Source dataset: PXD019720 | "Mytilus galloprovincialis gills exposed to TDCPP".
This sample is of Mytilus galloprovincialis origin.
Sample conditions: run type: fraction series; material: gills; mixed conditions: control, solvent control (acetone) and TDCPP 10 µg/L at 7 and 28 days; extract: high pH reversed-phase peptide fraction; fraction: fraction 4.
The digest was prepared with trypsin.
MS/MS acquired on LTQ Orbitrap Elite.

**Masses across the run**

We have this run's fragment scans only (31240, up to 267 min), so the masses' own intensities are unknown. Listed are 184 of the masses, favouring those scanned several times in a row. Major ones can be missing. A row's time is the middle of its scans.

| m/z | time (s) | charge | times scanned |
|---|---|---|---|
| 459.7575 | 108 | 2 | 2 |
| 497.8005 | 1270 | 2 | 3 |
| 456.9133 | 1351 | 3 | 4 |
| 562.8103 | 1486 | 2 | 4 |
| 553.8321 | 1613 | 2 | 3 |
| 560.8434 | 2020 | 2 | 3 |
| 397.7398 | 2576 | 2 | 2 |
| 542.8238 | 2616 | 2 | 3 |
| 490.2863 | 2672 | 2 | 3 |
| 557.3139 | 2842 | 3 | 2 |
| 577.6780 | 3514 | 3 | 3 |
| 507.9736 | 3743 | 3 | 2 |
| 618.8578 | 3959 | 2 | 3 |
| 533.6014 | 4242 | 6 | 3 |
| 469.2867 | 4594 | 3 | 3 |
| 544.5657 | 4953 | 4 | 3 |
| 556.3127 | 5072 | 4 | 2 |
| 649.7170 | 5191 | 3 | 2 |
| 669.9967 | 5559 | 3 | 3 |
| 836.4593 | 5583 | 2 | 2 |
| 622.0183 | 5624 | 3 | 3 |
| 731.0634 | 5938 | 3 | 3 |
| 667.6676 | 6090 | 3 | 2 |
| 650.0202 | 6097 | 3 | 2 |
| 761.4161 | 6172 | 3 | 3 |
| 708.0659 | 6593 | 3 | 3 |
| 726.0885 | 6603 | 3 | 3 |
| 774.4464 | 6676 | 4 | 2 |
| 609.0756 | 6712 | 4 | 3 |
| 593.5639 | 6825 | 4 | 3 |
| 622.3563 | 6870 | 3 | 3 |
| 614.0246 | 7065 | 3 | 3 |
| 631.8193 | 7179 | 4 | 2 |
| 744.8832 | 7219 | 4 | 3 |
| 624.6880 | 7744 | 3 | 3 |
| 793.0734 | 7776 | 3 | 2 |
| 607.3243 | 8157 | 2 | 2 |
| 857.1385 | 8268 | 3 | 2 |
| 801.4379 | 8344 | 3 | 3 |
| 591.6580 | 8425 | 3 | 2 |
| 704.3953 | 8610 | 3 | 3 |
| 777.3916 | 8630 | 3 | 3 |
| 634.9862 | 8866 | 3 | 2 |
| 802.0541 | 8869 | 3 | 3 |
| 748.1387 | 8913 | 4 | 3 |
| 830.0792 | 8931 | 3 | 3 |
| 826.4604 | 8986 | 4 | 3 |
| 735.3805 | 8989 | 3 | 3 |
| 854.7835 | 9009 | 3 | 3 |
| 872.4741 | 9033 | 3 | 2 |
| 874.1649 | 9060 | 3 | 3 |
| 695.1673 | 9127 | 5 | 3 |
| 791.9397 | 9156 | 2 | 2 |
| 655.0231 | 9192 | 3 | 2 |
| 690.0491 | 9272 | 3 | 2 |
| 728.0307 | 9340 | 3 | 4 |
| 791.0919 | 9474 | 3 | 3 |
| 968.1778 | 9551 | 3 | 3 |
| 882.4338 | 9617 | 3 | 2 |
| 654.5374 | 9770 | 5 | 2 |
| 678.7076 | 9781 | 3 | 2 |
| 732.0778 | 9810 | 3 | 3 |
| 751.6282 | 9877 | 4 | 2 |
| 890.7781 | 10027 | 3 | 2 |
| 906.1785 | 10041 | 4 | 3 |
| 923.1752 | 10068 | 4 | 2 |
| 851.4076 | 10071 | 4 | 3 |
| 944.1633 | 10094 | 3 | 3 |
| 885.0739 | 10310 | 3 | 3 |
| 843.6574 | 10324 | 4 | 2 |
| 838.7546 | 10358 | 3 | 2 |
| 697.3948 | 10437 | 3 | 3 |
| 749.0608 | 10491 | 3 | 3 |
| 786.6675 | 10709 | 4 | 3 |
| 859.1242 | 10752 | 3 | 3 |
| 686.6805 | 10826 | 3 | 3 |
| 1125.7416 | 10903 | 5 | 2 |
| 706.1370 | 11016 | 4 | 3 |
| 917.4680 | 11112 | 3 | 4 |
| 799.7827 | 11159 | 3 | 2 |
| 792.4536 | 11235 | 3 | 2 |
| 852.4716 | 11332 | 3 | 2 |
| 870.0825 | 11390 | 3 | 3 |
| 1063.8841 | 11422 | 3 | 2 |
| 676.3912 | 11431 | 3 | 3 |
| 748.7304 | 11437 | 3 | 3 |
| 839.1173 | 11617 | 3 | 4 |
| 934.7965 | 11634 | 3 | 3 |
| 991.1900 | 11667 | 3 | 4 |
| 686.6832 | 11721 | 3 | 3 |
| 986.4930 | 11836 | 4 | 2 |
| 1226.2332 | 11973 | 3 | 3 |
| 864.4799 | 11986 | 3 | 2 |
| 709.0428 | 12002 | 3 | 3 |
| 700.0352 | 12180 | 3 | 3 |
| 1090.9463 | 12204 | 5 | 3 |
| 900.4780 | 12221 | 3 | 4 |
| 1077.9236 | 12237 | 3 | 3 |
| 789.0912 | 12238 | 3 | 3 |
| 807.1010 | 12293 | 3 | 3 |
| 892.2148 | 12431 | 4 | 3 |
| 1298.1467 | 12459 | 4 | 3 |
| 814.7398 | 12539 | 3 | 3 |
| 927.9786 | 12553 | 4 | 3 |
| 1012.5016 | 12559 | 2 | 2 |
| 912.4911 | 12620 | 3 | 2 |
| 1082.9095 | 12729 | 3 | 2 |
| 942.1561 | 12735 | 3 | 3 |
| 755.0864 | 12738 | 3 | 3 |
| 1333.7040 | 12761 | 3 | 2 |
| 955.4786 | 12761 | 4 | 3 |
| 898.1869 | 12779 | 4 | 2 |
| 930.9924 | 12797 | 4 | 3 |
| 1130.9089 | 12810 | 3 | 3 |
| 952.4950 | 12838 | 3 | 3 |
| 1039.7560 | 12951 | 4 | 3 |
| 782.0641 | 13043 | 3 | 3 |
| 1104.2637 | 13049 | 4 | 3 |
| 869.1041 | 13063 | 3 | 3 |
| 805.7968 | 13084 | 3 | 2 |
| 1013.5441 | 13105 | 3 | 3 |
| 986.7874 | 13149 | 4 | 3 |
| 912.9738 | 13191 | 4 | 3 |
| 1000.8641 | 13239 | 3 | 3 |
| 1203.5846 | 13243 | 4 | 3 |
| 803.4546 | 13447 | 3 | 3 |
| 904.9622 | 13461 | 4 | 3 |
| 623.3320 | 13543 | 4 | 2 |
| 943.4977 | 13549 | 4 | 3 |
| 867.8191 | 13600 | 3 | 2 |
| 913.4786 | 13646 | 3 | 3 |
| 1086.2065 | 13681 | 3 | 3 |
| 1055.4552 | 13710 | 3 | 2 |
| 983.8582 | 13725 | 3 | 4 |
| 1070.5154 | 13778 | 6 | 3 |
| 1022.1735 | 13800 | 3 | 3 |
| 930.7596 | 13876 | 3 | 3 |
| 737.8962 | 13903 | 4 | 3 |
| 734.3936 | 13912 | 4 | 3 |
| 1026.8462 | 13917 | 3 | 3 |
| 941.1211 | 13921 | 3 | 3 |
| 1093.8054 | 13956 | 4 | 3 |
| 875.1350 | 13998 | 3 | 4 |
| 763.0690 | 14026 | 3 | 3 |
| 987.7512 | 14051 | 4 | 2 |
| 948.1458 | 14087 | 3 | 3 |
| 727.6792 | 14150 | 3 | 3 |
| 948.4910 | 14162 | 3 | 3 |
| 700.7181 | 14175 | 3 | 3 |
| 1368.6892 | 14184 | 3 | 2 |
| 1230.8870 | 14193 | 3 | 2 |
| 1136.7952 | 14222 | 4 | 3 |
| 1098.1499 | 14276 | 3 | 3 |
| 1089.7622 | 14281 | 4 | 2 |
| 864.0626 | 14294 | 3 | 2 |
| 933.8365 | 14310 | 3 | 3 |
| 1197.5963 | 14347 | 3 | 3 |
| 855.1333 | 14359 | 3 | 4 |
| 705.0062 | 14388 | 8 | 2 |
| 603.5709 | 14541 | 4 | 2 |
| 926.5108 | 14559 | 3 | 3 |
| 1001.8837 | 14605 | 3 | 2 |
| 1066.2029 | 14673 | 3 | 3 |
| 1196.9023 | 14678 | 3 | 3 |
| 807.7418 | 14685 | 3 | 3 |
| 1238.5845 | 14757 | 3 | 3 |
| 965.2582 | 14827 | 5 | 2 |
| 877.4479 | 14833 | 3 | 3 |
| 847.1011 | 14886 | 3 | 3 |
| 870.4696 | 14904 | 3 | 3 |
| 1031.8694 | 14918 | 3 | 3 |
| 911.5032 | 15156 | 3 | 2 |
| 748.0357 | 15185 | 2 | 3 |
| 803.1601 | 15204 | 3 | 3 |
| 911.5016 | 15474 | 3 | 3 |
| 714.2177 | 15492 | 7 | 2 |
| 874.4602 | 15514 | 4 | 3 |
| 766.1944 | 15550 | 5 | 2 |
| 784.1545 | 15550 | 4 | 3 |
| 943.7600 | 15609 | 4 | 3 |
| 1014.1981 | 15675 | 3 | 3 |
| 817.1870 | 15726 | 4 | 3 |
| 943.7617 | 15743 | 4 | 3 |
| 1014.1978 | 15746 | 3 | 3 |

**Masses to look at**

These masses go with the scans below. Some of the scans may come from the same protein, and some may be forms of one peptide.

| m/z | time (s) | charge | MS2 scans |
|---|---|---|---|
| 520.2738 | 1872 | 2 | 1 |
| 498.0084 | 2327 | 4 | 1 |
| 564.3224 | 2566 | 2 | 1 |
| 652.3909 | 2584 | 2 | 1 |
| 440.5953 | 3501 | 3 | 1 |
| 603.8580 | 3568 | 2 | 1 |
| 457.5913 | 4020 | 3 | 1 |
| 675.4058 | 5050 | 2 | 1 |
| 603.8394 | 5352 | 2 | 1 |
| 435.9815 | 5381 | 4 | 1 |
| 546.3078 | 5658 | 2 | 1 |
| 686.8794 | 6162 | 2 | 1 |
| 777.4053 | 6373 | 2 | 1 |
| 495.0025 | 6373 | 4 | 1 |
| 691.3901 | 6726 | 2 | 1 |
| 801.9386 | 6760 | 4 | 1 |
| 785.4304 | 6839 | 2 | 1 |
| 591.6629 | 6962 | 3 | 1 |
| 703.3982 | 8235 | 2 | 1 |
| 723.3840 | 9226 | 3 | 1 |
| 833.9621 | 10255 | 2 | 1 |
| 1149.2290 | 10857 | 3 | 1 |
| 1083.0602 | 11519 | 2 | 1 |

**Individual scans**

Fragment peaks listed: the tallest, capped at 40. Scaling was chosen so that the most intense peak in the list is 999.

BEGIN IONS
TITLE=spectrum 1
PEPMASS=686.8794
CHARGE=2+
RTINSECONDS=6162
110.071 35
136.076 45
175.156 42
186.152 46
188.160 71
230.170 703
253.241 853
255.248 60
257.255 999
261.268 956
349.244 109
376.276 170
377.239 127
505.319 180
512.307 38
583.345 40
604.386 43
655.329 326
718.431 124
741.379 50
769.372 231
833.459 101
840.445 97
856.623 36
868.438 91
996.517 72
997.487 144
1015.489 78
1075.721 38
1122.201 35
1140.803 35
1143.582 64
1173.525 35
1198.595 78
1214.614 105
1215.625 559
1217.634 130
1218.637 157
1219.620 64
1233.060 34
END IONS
Candidate: (+229.16)-FYDNVEK(+229.16) (99%)
Source protein: Melanoma-associated antigen p97 (MGAL_10B061956, A0A8B6ENF7)
Fragment annotation:
m/z 230.17: tag ion
m/z 655.33: b3
m/z 769.37: b4
m/z 505.32: y2
m/z 376.28: y1
m/z 997.49: b6
m/z 377.24: b1
m/z 718.43: y4
m/z 349.24: a1
m/z 833.46: y5
m/z 840.45: a5
m/z 868.44: b5
m/z 996.52: y6
m/z 741.38: a4
m/z 136.08: immonium Y
m/z 604.39: y3
m/z 512.31: a2

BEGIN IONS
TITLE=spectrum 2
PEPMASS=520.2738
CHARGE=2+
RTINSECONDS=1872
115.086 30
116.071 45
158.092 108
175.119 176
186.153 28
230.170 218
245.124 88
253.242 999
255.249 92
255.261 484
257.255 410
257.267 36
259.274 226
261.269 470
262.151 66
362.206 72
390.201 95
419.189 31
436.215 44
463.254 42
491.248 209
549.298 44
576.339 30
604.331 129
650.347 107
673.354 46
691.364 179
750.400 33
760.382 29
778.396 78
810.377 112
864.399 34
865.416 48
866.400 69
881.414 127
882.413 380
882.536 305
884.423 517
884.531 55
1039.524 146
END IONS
Candidate: (+229.16)-C(+57.02)TLSSSR (99%)
Source protein: Uncharacterized protein (MGAL_10B084806, A0A8B6GUZ7)
Fragment annotation:
m/z 230.17: tag ion
m/z 491.25: b2
m/z 691.36: b4
m/z 175.12: y1
m/z 604.33: b3
m/z 158.09: y1-NH3
m/z 650.35: y6
m/z 390.20: b1
m/z 245.12: y2-NH3
m/z 778.40: b5
m/z 362.21: a1
m/z 262.15: y2
m/z 673.35: b4-H2O
m/z 436.22: y4
m/z 549.30: y5
m/z 463.25: a2
m/z 750.40: a5
m/z 419.19: y4-NH3
m/z 576.34: a3
m/z 760.38: b5-H2O

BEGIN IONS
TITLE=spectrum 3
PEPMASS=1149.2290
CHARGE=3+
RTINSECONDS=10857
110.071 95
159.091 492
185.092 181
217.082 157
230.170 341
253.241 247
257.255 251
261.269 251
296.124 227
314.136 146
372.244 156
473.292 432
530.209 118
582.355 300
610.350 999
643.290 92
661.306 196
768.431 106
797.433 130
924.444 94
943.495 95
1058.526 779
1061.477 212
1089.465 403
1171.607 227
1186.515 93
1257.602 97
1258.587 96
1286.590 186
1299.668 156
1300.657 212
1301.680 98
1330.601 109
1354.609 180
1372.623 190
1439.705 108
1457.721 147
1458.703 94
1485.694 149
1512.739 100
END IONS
Candidate: (+229.16)-AATHWFDLQPDEDDC(+57.02)K(+229.16)PVSLPSETDL as its M+1 isotope (90%)
Source protein: Extended synaptotagmin-2 (MGAL_10B067209, A0A8B6FLN2)
Fragment annotation:
m/z 610.35: b4
m/z 1058.53: b7
m/z 159.09: immonium W
m/z 473.29: b3
m/z 230.17: tag ion
m/z 582.36: a4
m/z 1171.61: b8
m/z 296.12: internal PSE-H2O
m/z 661.31: y6
m/z 185.09: internal PS
m/z 217.08: internal SE
m/z 372.24: b2
m/z 1299.67: b9
m/z 314.14: internal PSE
m/z 530.21: internal PSETD
m/z 943.50: b6
m/z 110.07: immonium H
m/z 643.29: y6-H2O

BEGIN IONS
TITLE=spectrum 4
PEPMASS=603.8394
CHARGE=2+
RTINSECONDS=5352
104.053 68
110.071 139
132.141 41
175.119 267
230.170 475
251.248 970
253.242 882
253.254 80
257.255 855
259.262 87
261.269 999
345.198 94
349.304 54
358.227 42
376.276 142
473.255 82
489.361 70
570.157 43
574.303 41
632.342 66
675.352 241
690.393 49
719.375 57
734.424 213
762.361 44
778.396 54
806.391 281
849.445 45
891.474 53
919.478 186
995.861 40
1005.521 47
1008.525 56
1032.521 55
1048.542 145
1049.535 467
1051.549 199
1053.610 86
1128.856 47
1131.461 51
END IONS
Candidate: (+229.16)-QDTTMLIR (99%)
Source protein: SH2 domain-containing protein (MGAL_10B042320, A0A8B6F025)
Fragment annotation:
m/z 230.17: tag ion
m/z 806.39: b5
m/z 175.12: y1
m/z 675.35: b4
m/z 734.42: y6
m/z 919.48: b6
m/z 473.26: b2
m/z 104.05: immonium M
m/z 778.40: a5
m/z 849.45: y7
m/z 358.23: b1
m/z 574.30: b3

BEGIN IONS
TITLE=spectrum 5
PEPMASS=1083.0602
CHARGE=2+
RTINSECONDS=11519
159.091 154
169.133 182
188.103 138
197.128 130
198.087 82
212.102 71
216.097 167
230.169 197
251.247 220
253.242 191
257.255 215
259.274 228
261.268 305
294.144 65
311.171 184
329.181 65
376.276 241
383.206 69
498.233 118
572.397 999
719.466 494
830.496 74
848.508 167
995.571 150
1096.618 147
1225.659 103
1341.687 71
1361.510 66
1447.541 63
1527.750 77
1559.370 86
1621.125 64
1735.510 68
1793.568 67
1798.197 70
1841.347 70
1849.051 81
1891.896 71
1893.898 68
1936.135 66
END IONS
Candidate: NTLNPVWDETFEFPVK(+229.16) (99%)
Source protein: Extended synaptotagmin-2 (MGAL_10B067209, A0A8B6FLN2)
Fragment annotation:
m/z 572.40: y3
m/z 719.47: y4
m/z 376.28: y1
m/z 230.17: tag ion
m/z 311.17: b3-H2O
m/z 169.13: internal PV-CO
m/z 848.51: y5
m/z 216.10: b2
m/z 159.09: immonium W
m/z 995.57: y6
m/z 1096.62: y7
m/z 188.10: a2
m/z 197.13: internal PV
m/z 498.23: internal PVWD
m/z 1225.66: y8
m/z 198.09: b2-H2O
m/z 830.50: y5-H2O
m/z 212.10: internal NP
m/z 383.21: internal PVW
m/z 329.18: b3

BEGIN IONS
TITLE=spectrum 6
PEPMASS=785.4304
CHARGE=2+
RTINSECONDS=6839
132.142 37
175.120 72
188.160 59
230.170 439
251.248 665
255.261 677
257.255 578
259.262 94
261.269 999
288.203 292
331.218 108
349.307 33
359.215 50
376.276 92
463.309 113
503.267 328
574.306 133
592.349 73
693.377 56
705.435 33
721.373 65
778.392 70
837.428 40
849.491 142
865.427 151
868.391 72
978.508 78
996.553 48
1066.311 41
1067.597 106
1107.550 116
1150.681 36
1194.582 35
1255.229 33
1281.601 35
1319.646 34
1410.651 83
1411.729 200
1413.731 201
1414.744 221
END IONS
Candidate: (+229.16)-TGDAFGSLESK(+229.16) (99%)
Source protein: Uncharacterized protein (MGAL_10B003980, A0A8B6EQN5)
Fragment annotation:
m/z 230.17: tag ion
m/z 503.27: b3
m/z 865.43: b7
m/z 849.49: y6
m/z 574.31: b4
m/z 1107.55: b9
m/z 463.31: y2
m/z 331.22: b1
m/z 1067.60: y8
m/z 376.28: y1
m/z 978.51: b8
m/z 592.35: y3
m/z 778.39: b6
m/z 721.37: b5
m/z 693.38: a5
m/z 996.55: y7
m/z 837.43: a7
m/z 1194.58: b10
m/z 705.44: y4

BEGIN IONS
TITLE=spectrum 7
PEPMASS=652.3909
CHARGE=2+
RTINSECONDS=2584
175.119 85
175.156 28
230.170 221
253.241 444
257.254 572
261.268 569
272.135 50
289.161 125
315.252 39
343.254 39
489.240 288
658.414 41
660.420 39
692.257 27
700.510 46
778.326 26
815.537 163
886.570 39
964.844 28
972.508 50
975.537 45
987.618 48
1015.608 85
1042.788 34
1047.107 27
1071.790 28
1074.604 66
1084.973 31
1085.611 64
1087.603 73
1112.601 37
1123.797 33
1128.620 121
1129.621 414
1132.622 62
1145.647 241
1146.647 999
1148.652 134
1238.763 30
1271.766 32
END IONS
Candidate: (+229.16)-LK(+229.16)DAENR (99%)
Source protein: Tropomyosin (P91958)
Fragment annotation:
m/z 489.24: y4
m/z 230.17: tag ion
m/z 815.54: b3
m/z 289.16: y2
m/z 175.12: y1
m/z 1015.61: b5
m/z 272.14: y2-NH3
m/z 987.62: a5
m/z 700.51: b2
m/z 886.57: b4
m/z 343.25: b1

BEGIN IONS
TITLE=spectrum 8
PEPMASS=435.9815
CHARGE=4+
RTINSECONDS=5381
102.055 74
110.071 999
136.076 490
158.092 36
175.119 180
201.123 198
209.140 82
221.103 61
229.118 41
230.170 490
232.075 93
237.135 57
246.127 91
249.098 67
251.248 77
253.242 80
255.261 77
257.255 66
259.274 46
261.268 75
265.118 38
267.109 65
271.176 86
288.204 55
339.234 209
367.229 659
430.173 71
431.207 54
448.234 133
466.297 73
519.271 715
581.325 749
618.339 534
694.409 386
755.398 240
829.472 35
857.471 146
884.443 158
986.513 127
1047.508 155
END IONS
Candidate: (+229.16)-HVDIYEHVAC(+57.02)LR (99%)
Source protein: Enolase 4 (MGAL_10B090922, A0A8B6H7U9)
Fragment annotation:
m/z 110.07: immonium H
m/z 581.33: b3
m/z 519.27: y4
m/z 367.23: b1
m/z 618.34: y5
m/z 230.17: tag ion
m/z 136.08: immonium Y
m/z 694.41: b4
m/z 755.40: y6
m/z 339.23: a1
m/z 201.12: internal DI-CO
m/z 175.12: y1
m/z 884.44: y7
m/z 1047.51: y8
m/z 857.47: b5
m/z 448.23: y3
m/z 986.51: b6
m/z 232.08: internal AC(+57.02)
m/z 271.18: y2-NH3
m/z 209.14: internal HV-CO
m/z 102.06: immonium E
m/z 466.30: b2
m/z 430.17: internal YEH
m/z 249.10: internal EH-H2O
m/z 267.11: internal EH
m/z 237.14: internal HV
m/z 288.20: y2
m/z 431.21: y3-NH3
m/z 229.12: internal DI
m/z 158.09: y1-NH3
m/z 829.47: a5

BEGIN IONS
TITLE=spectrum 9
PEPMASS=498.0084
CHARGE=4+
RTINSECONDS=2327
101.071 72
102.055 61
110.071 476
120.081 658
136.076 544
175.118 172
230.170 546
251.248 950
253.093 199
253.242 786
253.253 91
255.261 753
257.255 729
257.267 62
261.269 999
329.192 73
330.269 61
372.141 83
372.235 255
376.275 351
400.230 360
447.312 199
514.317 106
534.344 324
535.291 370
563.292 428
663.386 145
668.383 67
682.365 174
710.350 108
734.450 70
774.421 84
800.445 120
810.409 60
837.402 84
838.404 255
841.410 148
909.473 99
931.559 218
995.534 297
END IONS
Candidate: RATAYFQVHDHESAK(+229.16) (99%)
Source protein: FK506-binding protein 4/5 (MGAL_10B038088, A0A8B6G5C9)
Fragment annotation:
m/z 120.08: immonium F
m/z 230.17: tag ion
m/z 136.08: immonium Y
m/z 110.07: immonium H
m/z 563.29: b5
m/z 400.23: b4
m/z 376.28: y1
m/z 534.34: y3
m/z 372.24: a4
m/z 447.31: y2
m/z 663.39: y4
m/z 800.45: y5
m/z 329.19: b3
m/z 101.07: immonium Q
m/z 102.06: immonium E

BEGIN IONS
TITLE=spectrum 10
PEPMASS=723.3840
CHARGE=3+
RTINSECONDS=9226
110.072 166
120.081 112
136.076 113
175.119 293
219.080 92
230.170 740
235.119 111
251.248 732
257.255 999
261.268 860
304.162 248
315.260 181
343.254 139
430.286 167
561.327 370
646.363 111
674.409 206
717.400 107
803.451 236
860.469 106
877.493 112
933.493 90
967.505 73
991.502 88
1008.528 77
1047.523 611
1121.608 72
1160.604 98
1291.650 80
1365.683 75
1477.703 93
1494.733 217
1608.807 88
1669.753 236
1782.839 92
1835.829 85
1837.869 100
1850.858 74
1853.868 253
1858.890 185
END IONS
Candidate: (+229.16)-ISMLEEDIMK(+229.16)SEER (99%)
Source protein: Tropomyosin (P91958)
Fragment annotation:
m/z 230.17: tag ion
m/z 1047.52: b7
m/z 561.33: b3
m/z 175.12: y1
m/z 304.16: y2
m/z 803.45: b5
m/z 1494.73: y10
m/z 674.41: b4
m/z 315.26: a1
m/z 430.29: b2
m/z 343.25: b1
m/z 877.49: y5
m/z 860.47: y5-NH3
m/z 1160.60: b8
m/z 1477.70: y10-NH3
m/z 991.50: y6-NH3
m/z 1291.65: b9
m/z 1008.53: y6
m/z 1365.68: y9
m/z 1121.61: y7

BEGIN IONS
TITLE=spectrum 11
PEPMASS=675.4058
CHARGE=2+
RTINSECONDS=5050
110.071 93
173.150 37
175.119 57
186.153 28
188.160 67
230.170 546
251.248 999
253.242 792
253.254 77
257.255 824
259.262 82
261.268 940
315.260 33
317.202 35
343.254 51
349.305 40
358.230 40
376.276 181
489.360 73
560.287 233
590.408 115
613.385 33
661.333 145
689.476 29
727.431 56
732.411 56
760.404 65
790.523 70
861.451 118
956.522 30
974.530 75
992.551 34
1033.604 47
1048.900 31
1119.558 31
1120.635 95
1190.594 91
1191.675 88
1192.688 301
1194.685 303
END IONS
Candidate: (+229.16)-SGADTVTLK(+229.16) (99%)
Source protein: Phosphoinositide phospholipase C (MGAL_10B076916, A0A8B6EKP0)
Fragment annotation:
m/z 230.17: tag ion
m/z 560.29: b4
m/z 376.28: y1
m/z 661.33: b5
m/z 861.45: b7
m/z 590.41: y3
m/z 974.53: b8
m/z 489.36: y2
m/z 790.52: y5
m/z 760.40: b6
m/z 732.41: a6
m/z 1033.60: y8
m/z 317.20: b1
m/z 956.52: b8-H2O
m/z 689.48: y4

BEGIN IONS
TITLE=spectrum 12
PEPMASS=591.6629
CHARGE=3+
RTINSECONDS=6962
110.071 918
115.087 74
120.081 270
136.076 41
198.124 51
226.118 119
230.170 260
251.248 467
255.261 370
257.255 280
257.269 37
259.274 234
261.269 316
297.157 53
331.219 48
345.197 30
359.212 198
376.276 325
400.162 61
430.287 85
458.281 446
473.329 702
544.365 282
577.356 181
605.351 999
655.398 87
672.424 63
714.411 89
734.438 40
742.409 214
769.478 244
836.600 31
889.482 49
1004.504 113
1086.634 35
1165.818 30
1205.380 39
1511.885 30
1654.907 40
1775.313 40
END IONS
Candidate: (+229.16)-EVFHFDPQAPK(+229.16) (99%)
Source protein: Uncharacterized protein (MGAL_10B084806, A0A8B6GUZ7)
Fragment annotation:
m/z 605.35: b3
m/z 110.07: immonium H
m/z 473.33: y2
m/z 458.28: b2
m/z 376.28: y1
m/z 544.37: y3
m/z 120.08: immonium F
m/z 230.17: tag ion
m/z 769.48: y5
m/z 742.41: b4
m/z 359.21: b1
m/z 577.36: a3
m/z 226.12: internal PQ
m/z 1004.50: b6
m/z 714.41: a4
m/z 655.40: y4-NH3
m/z 430.29: a2
m/z 672.42: y4
m/z 400.16: internal HFD
m/z 297.16: internal PQA
m/z 198.12: internal PQ-CO
m/z 889.48: b5
m/z 331.22: a1

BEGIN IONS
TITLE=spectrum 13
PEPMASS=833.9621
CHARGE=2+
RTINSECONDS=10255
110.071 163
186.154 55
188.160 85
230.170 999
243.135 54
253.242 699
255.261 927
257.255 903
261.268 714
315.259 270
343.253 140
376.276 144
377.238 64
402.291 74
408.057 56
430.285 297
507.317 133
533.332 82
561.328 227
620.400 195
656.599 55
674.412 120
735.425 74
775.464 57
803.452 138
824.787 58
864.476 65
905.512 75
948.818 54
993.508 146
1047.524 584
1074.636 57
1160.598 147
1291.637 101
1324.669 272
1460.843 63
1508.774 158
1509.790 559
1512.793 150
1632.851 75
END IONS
Compared with scan 10, the neutral mass is about 501.22 Da lighter. Shared peaks include that scan's b1, b2, b3, b4, b5, b7, b8 and b9. Shifted by that mass: that scan's y5 to 376.28 (y1 here), y6 to 507.32 (y2 here), y7 to 620.40 (y3 here), y9 to 864.48 (y5 here), y10 to 993.51 (y6 here).
Candidate: (+229.16)-ISMLEEDIMK(+229.16) (99%)
Source protein: Tropomyosin (P91958)
Fragment annotation:
m/z 230.17: tag ion
m/z 1047.52: b7
m/z 430.29: b2
m/z 1324.67: y9
m/z 315.26: a1
m/z 561.33: b3
m/z 620.40: y3
m/z 1160.60: b8
m/z 993.51: y6
m/z 376.28: y1
m/z 343.25: b1
m/z 803.45: b5
m/z 507.32: y2
m/z 674.41: b4
m/z 1291.64: b9
m/z 533.33: a3
m/z 735.43: y4
m/z 402.29: a2
m/z 864.48: y5
m/z 775.46: a5

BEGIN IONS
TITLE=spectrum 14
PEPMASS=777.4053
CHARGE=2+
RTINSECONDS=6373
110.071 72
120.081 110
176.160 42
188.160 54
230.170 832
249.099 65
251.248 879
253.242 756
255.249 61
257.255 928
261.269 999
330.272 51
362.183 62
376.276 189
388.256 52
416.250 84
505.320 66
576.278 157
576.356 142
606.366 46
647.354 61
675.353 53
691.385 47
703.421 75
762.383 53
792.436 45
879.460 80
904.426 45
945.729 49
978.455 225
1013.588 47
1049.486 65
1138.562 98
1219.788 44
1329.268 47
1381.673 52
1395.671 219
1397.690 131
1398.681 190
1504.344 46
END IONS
Candidate: (+229.16)-WC(+57.02)VSTDAEK(+229.16) (99%)
Source protein: Melanoma-associated antigen p97 (MGAL_10B061956, A0A8B6ENF7)
Fragment annotation:
m/z 230.17: tag ion
m/z 978.46: b6
m/z 376.28: y1
m/z 576.28: b2
m/z 576.36: y3
m/z 1138.56: y8
m/z 416.25: b1
m/z 879.46: y6
m/z 505.32: y2
m/z 1049.49: b7
m/z 647.35: a3
m/z 675.35: b3
m/z 762.38: b4
m/z 388.26: a1
m/z 691.39: y4
m/z 792.44: y5

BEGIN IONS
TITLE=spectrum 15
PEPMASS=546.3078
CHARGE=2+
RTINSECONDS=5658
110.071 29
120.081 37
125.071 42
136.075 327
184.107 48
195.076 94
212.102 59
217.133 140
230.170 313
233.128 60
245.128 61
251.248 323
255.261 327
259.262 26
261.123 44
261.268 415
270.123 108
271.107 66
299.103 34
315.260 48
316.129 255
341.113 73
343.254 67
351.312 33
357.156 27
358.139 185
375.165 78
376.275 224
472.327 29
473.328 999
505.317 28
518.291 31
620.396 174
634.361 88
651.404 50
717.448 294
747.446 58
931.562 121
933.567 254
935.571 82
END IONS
Candidate: NPYPFPK(+229.16) (98%)
Source protein: Uncharacterized protein (MGAL_10B084806, A0A8B6GUZ7)
Fragment annotation:
m/z 473.33: y2
m/z 136.08: immonium Y
m/z 230.17: tag ion
m/z 717.45: y4
m/z 376.28: y1
m/z 358.14: b3-NH3
m/z 620.40: y3
m/z 217.13: internal PF-CO
m/z 195.08: b2-NH3
m/z 375.17: b3
m/z 245.13: internal PF
m/z 233.13: internal PY-CO
m/z 212.10: b2
m/z 184.11: a2
m/z 261.12: internal PY
m/z 120.08: immonium F
m/z 357.16: b3-H2O

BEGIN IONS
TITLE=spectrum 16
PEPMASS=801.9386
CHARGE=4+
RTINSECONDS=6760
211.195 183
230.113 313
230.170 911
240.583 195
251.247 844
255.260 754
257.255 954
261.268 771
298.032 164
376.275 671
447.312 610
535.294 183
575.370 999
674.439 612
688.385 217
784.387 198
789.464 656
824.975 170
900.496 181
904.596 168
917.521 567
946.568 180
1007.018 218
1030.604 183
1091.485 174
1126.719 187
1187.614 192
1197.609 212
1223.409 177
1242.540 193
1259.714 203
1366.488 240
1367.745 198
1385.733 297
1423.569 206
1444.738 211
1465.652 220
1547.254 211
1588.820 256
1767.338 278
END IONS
Candidate: (+229.16)-K(+229.16)SIQTENDLDNTQTQLQDVQAK(+229.16) (90%)
Source protein: Tropomyosin (P91958)
Fragment annotation:
m/z 575.37: y3
m/z 230.17: tag ion
m/z 376.28: y1
m/z 789.46: y5
m/z 674.44: y4
m/z 447.31: y2
m/z 917.52: y6
m/z 1030.60: y7
m/z 900.50: y6-NH3

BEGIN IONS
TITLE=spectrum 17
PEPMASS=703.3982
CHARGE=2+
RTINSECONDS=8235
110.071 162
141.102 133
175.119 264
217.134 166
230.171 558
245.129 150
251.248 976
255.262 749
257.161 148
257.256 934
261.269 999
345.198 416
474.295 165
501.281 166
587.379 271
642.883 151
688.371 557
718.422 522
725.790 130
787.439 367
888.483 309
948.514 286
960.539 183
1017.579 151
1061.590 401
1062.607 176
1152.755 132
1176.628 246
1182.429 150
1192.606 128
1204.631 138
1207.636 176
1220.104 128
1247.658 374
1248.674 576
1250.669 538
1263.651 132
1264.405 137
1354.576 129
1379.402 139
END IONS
Candidate: (+229.16)-DITEVTPFVR (99%)
Source protein: Mitochondria-eating protein (MGAL_10B053791, A0A8B6GVA2)
Fragment annotation:
m/z 230.17: tag ion
m/z 688.37: b4
m/z 718.42: y6
m/z 345.20: b1
m/z 1061.59: y9
m/z 787.44: b5
m/z 888.48: b6
m/z 948.51: y8
m/z 175.12: y1
m/z 501.28: y4-NH3
m/z 257.16: y2-NH3

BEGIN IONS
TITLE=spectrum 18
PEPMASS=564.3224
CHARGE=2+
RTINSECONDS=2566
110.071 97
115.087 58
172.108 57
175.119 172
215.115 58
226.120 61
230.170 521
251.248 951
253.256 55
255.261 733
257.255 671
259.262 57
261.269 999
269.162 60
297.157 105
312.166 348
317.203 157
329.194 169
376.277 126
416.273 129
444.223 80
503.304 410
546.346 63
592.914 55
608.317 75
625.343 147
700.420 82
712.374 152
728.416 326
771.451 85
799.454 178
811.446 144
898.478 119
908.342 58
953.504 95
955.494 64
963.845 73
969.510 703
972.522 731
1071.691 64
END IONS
Candidate: (+229.16)-SVSPQAPGR (99%)
Source protein: SH2 domain-containing protein (MGAL_10B042320, A0A8B6F025)
Fragment annotation:
m/z 230.17: tag ion
m/z 503.30: b3
m/z 312.17: y3-NH3
m/z 728.42: b5
m/z 799.45: b6
m/z 175.12: y1
m/z 329.19: y3
m/z 317.20: b1
m/z 712.37: y7
m/z 625.34: y6
m/z 811.45: y8
m/z 416.27: b2
m/z 297.16: internal PQA
m/z 700.42: a5
m/z 608.32: y6-NH3
m/z 226.12: internal APG
m/z 215.12: y2-NH3

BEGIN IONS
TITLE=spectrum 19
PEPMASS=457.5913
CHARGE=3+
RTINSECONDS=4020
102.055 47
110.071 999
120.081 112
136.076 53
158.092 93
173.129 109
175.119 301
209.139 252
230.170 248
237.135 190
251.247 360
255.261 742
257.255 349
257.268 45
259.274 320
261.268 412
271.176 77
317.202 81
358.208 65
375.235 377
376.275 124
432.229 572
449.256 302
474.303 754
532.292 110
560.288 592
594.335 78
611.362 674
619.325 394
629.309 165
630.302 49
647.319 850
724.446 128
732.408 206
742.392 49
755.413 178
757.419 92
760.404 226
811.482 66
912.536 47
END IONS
Candidate: (+229.16)-SDQSIHVSLR (99%)
Source protein: Uncharacterized protein (MGAL_10B011962, A0A8B6DBQ6)
Fragment annotation:
m/z 110.07: immonium H
m/z 647.32: b4
m/z 474.30: y4
m/z 611.36: y5
m/z 560.29: b3
m/z 432.23: b2
m/z 619.33: a4
m/z 375.24: y3
m/z 175.12: y1
m/z 209.14: internal HV-CO
m/z 230.17: tag ion
m/z 760.40: b5
m/z 732.41: a5
m/z 237.14: internal HV
m/z 629.31: b4-H2O
m/z 724.45: y6
m/z 532.29: a3
m/z 158.09: y1-NH3
m/z 317.20: b1
m/z 594.34: y5-NH3
m/z 271.18: y2-NH3
m/z 811.48: y7
m/z 358.21: y3-NH3
m/z 742.39: b5-H2O

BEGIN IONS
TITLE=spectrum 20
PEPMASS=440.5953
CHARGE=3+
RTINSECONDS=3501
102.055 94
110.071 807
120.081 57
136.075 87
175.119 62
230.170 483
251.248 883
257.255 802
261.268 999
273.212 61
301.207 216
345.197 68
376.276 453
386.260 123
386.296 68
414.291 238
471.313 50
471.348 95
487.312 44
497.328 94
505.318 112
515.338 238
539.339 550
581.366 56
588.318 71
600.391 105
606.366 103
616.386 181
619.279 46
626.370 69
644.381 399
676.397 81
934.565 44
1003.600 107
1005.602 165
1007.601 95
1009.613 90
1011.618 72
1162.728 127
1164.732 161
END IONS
Candidate: (+229.16)-AITEHYK(+229.16) (99%)
Source protein: VWFA domain-containing protein (MGAL_10B041648, A0A8B6HQZ2)
Fragment annotation:
m/z 110.07: immonium H
m/z 539.34: y2
m/z 230.17: tag ion
m/z 376.28: y1
m/z 644.38: b4
m/z 414.29: b2
m/z 515.34: b3
m/z 301.21: b1
m/z 616.39: a4
m/z 102.06: immonium E
m/z 497.33: b3-H2O
m/z 136.08: immonium Y
m/z 676.40: y3
m/z 626.37: b4-H2O
m/z 386.30: a2
m/z 273.21: a1

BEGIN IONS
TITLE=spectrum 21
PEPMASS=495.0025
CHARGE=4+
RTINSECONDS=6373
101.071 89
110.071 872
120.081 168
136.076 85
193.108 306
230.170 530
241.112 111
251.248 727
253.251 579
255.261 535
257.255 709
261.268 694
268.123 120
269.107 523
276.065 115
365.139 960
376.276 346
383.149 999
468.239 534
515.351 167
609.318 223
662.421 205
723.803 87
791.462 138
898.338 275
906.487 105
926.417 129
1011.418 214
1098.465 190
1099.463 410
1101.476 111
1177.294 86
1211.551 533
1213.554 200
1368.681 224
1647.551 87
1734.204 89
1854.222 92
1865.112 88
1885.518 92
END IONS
Candidate: HMNLILGDC(+57.02)DEFRK(+229.16) (75%)
Source protein: Sm protein B (MGAL_10B064385, A0A8B6BQ12), if the peptide is right
Fragment annotation:
m/z 383.15: b3
m/z 365.14: b3-H2O
m/z 110.07: immonium H
m/z 230.17: tag ion
m/z 269.11: b2
m/z 376.28: y1
m/z 1368.68: y9
m/z 609.32: b5
m/z 662.42: y3-NH3
m/z 120.08: immonium F
m/z 515.35: y2-NH3
m/z 791.46: y4-NH3
m/z 241.11: a2
m/z 906.49: y5-NH3

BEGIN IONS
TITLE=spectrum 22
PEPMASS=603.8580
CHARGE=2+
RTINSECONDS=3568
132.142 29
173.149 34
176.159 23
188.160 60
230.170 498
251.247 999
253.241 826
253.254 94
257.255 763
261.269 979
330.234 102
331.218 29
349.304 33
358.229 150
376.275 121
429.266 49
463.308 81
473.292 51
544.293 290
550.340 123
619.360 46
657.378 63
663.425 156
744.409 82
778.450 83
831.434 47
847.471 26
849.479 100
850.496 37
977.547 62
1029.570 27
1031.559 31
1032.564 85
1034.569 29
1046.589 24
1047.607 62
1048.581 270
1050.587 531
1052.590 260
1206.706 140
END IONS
Candidate: (+229.16)-QADLSSK(+229.16) (99%)
Source protein: Extended synaptotagmin-2 (MGAL_10B067209, A0A8B6FLN2)
Fragment annotation:
m/z 230.17: tag ion
m/z 544.29: b3
m/z 663.43: y4
m/z 358.23: b1
m/z 1206.71: parent
m/z 550.34: y3
m/z 376.28: y1
m/z 330.23: a1
m/z 778.45: y5
m/z 744.41: b5
m/z 463.31: y2
m/z 657.38: b4
m/z 429.27: b2
m/z 831.43: b6

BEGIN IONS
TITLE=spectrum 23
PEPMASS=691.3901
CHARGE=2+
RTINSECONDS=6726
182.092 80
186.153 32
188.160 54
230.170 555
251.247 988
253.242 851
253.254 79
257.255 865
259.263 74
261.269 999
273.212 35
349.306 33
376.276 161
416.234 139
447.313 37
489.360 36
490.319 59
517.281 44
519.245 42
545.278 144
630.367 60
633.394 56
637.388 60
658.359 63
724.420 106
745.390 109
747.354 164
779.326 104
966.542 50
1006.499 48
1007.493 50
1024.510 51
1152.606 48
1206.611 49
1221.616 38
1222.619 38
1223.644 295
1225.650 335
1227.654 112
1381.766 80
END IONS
Candidate: (+229.16)-ADELSFNK(+229.16) (90%)
Source protein: Phosphoinositide phospholipase C (MGAL_10B076916, A0A8B6EKP0)
Fragment annotation:
m/z 230.17: tag ion
m/z 376.28: y1
m/z 545.28: b3
m/z 416.23: b2
m/z 745.39: b5
m/z 724.42: y4
m/z 1381.77: parent
m/z 658.36: b4
m/z 637.39: y3
m/z 630.37: a4
m/z 490.32: y2
m/z 966.54: y6
m/z 1006.50: b7
m/z 517.28: a3
m/z 273.21: a1

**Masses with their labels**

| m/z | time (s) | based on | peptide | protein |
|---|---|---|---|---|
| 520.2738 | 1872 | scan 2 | (+229.16)-C(+57.02)TLSSSR | Uncharacterized protein (A0A8B6GUZ7) |
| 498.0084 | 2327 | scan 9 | RATAYFQVHDHESAK(+229.16) | FK506-binding protein 4/5 (A0A8B6G5C9) |
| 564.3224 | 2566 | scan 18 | (+229.16)-SVSPQAPGR | SH2 domain-containing protein (A0A8B6F025) |
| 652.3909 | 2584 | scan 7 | (+229.16)-LK(+229.16)DAENR | Tropomyosin (P91958) |
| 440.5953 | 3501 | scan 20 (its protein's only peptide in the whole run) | (+229.16)-AITEHYK(+229.16) | VWFA domain-containing protein (A0A8B6HQZ2) (rests on one peptide) |
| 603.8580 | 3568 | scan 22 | (+229.16)-QADLSSK(+229.16) | Extended synaptotagmin-2 (A0A8B6FLN2) |
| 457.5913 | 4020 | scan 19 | (+229.16)-SDQSIHVSLR | Uncharacterized protein (A0A8B6DBQ6) |
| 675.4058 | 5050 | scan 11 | (+229.16)-SGADTVTLK(+229.16) | Phosphoinositide phospholipase C (A0A8B6EKP0) |
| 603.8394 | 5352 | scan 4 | (+229.16)-QDTTMLIR | SH2 domain-containing protein (A0A8B6F025) |
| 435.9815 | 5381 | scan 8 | (+229.16)-HVDIYEHVAC(+57.02)LR | Enolase 4 (A0A8B6H7U9) |
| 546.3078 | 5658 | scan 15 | NPYPFPK(+229.16) | Uncharacterized protein (A0A8B6GUZ7) |
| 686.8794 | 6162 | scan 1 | (+229.16)-FYDNVEK(+229.16) | Melanoma-associated antigen p97 (A0A8B6ENF7) |
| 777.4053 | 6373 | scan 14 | (+229.16)-WC(+57.02)VSTDAEK(+229.16) | Melanoma-associated antigen p97 (A0A8B6ENF7) |
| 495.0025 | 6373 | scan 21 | HMNLILGDC(+57.02)DEFRK(+229.16) (uncertain) | Sm protein B (A0A8B6BQ12), if the peptide is right |
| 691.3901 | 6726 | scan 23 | (+229.16)-ADELSFNK(+229.16) | Phosphoinositide phospholipase C (A0A8B6EKP0) |
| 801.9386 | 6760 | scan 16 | (+229.16)-K(+229.16)SIQTENDLDNTQTQLQDVQAK(+229.16) | Tropomyosin (P91958) |
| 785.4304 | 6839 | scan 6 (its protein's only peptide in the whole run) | (+229.16)-TGDAFGSLESK(+229.16) | Uncharacterized protein (A0A8B6EQN5) (rests on one peptide) |
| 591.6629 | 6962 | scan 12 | (+229.16)-EVFHFDPQAPK(+229.16) | Uncharacterized protein (A0A8B6GUZ7) |
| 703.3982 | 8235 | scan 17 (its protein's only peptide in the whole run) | (+229.16)-DITEVTPFVR | Mitochondria-eating protein (A0A8B6GVA2) (rests on one peptide) |
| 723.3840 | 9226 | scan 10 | (+229.16)-ISMLEEDIMK(+229.16)SEER | Tropomyosin (P91958) |
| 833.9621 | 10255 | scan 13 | (+229.16)-ISMLEEDIMK(+229.16) | Tropomyosin (P91958) |
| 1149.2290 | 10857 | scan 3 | (+229.16)-AATHWFDLQPDEDDC(+57.02)K(+229.16)PVSLPSETDL as its M+1 isotope | Extended synaptotagmin-2 (A0A8B6FLN2) |
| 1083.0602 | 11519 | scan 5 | NTLNPVWDETFEFPVK(+229.16) | Extended synaptotagmin-2 (A0A8B6FLN2) |

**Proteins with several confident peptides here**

- Scans 1 and 14: 2 peptides of Melanoma-associated antigen p97 (MGAL_10B061956, A0A8B6ENF7). These scans cover residues 24-32 and 371-377 of its 777 residues.
- Scans 2, 12 and 15: 3 peptides of Uncharacterized protein (MGAL_10B084806, A0A8B6GUZ7). These scans cover residues 10-16, 54-60 and 62-72 of its 170 residues.
- Scans 3, 5 and 22: 3 peptides of Extended synaptotagmin-2 (MGAL_10B067209, A0A8B6FLN2). These scans cover residues 624-646 and 681-706 of its 706 residues.
- Scans 4 and 18: 2 peptides of SH2 domain-containing protein (MGAL_10B042320, A0A8B6F025). These scans cover residues 474-482 and 696-703 of its 707 residues.
- Scans 7, 10, 13 and 16: 4 peptides of Tropomyosin (P91958). These scans cover residues 49-70, 92-105 and 232-238 of its 284 residues.
- Scans 11 and 23: 2 peptides of Phosphoinositide phospholipase C (MGAL_10B076916, A0A8B6EKP0). These scans cover residues 67-75 and 728-735 of its 1321 residues.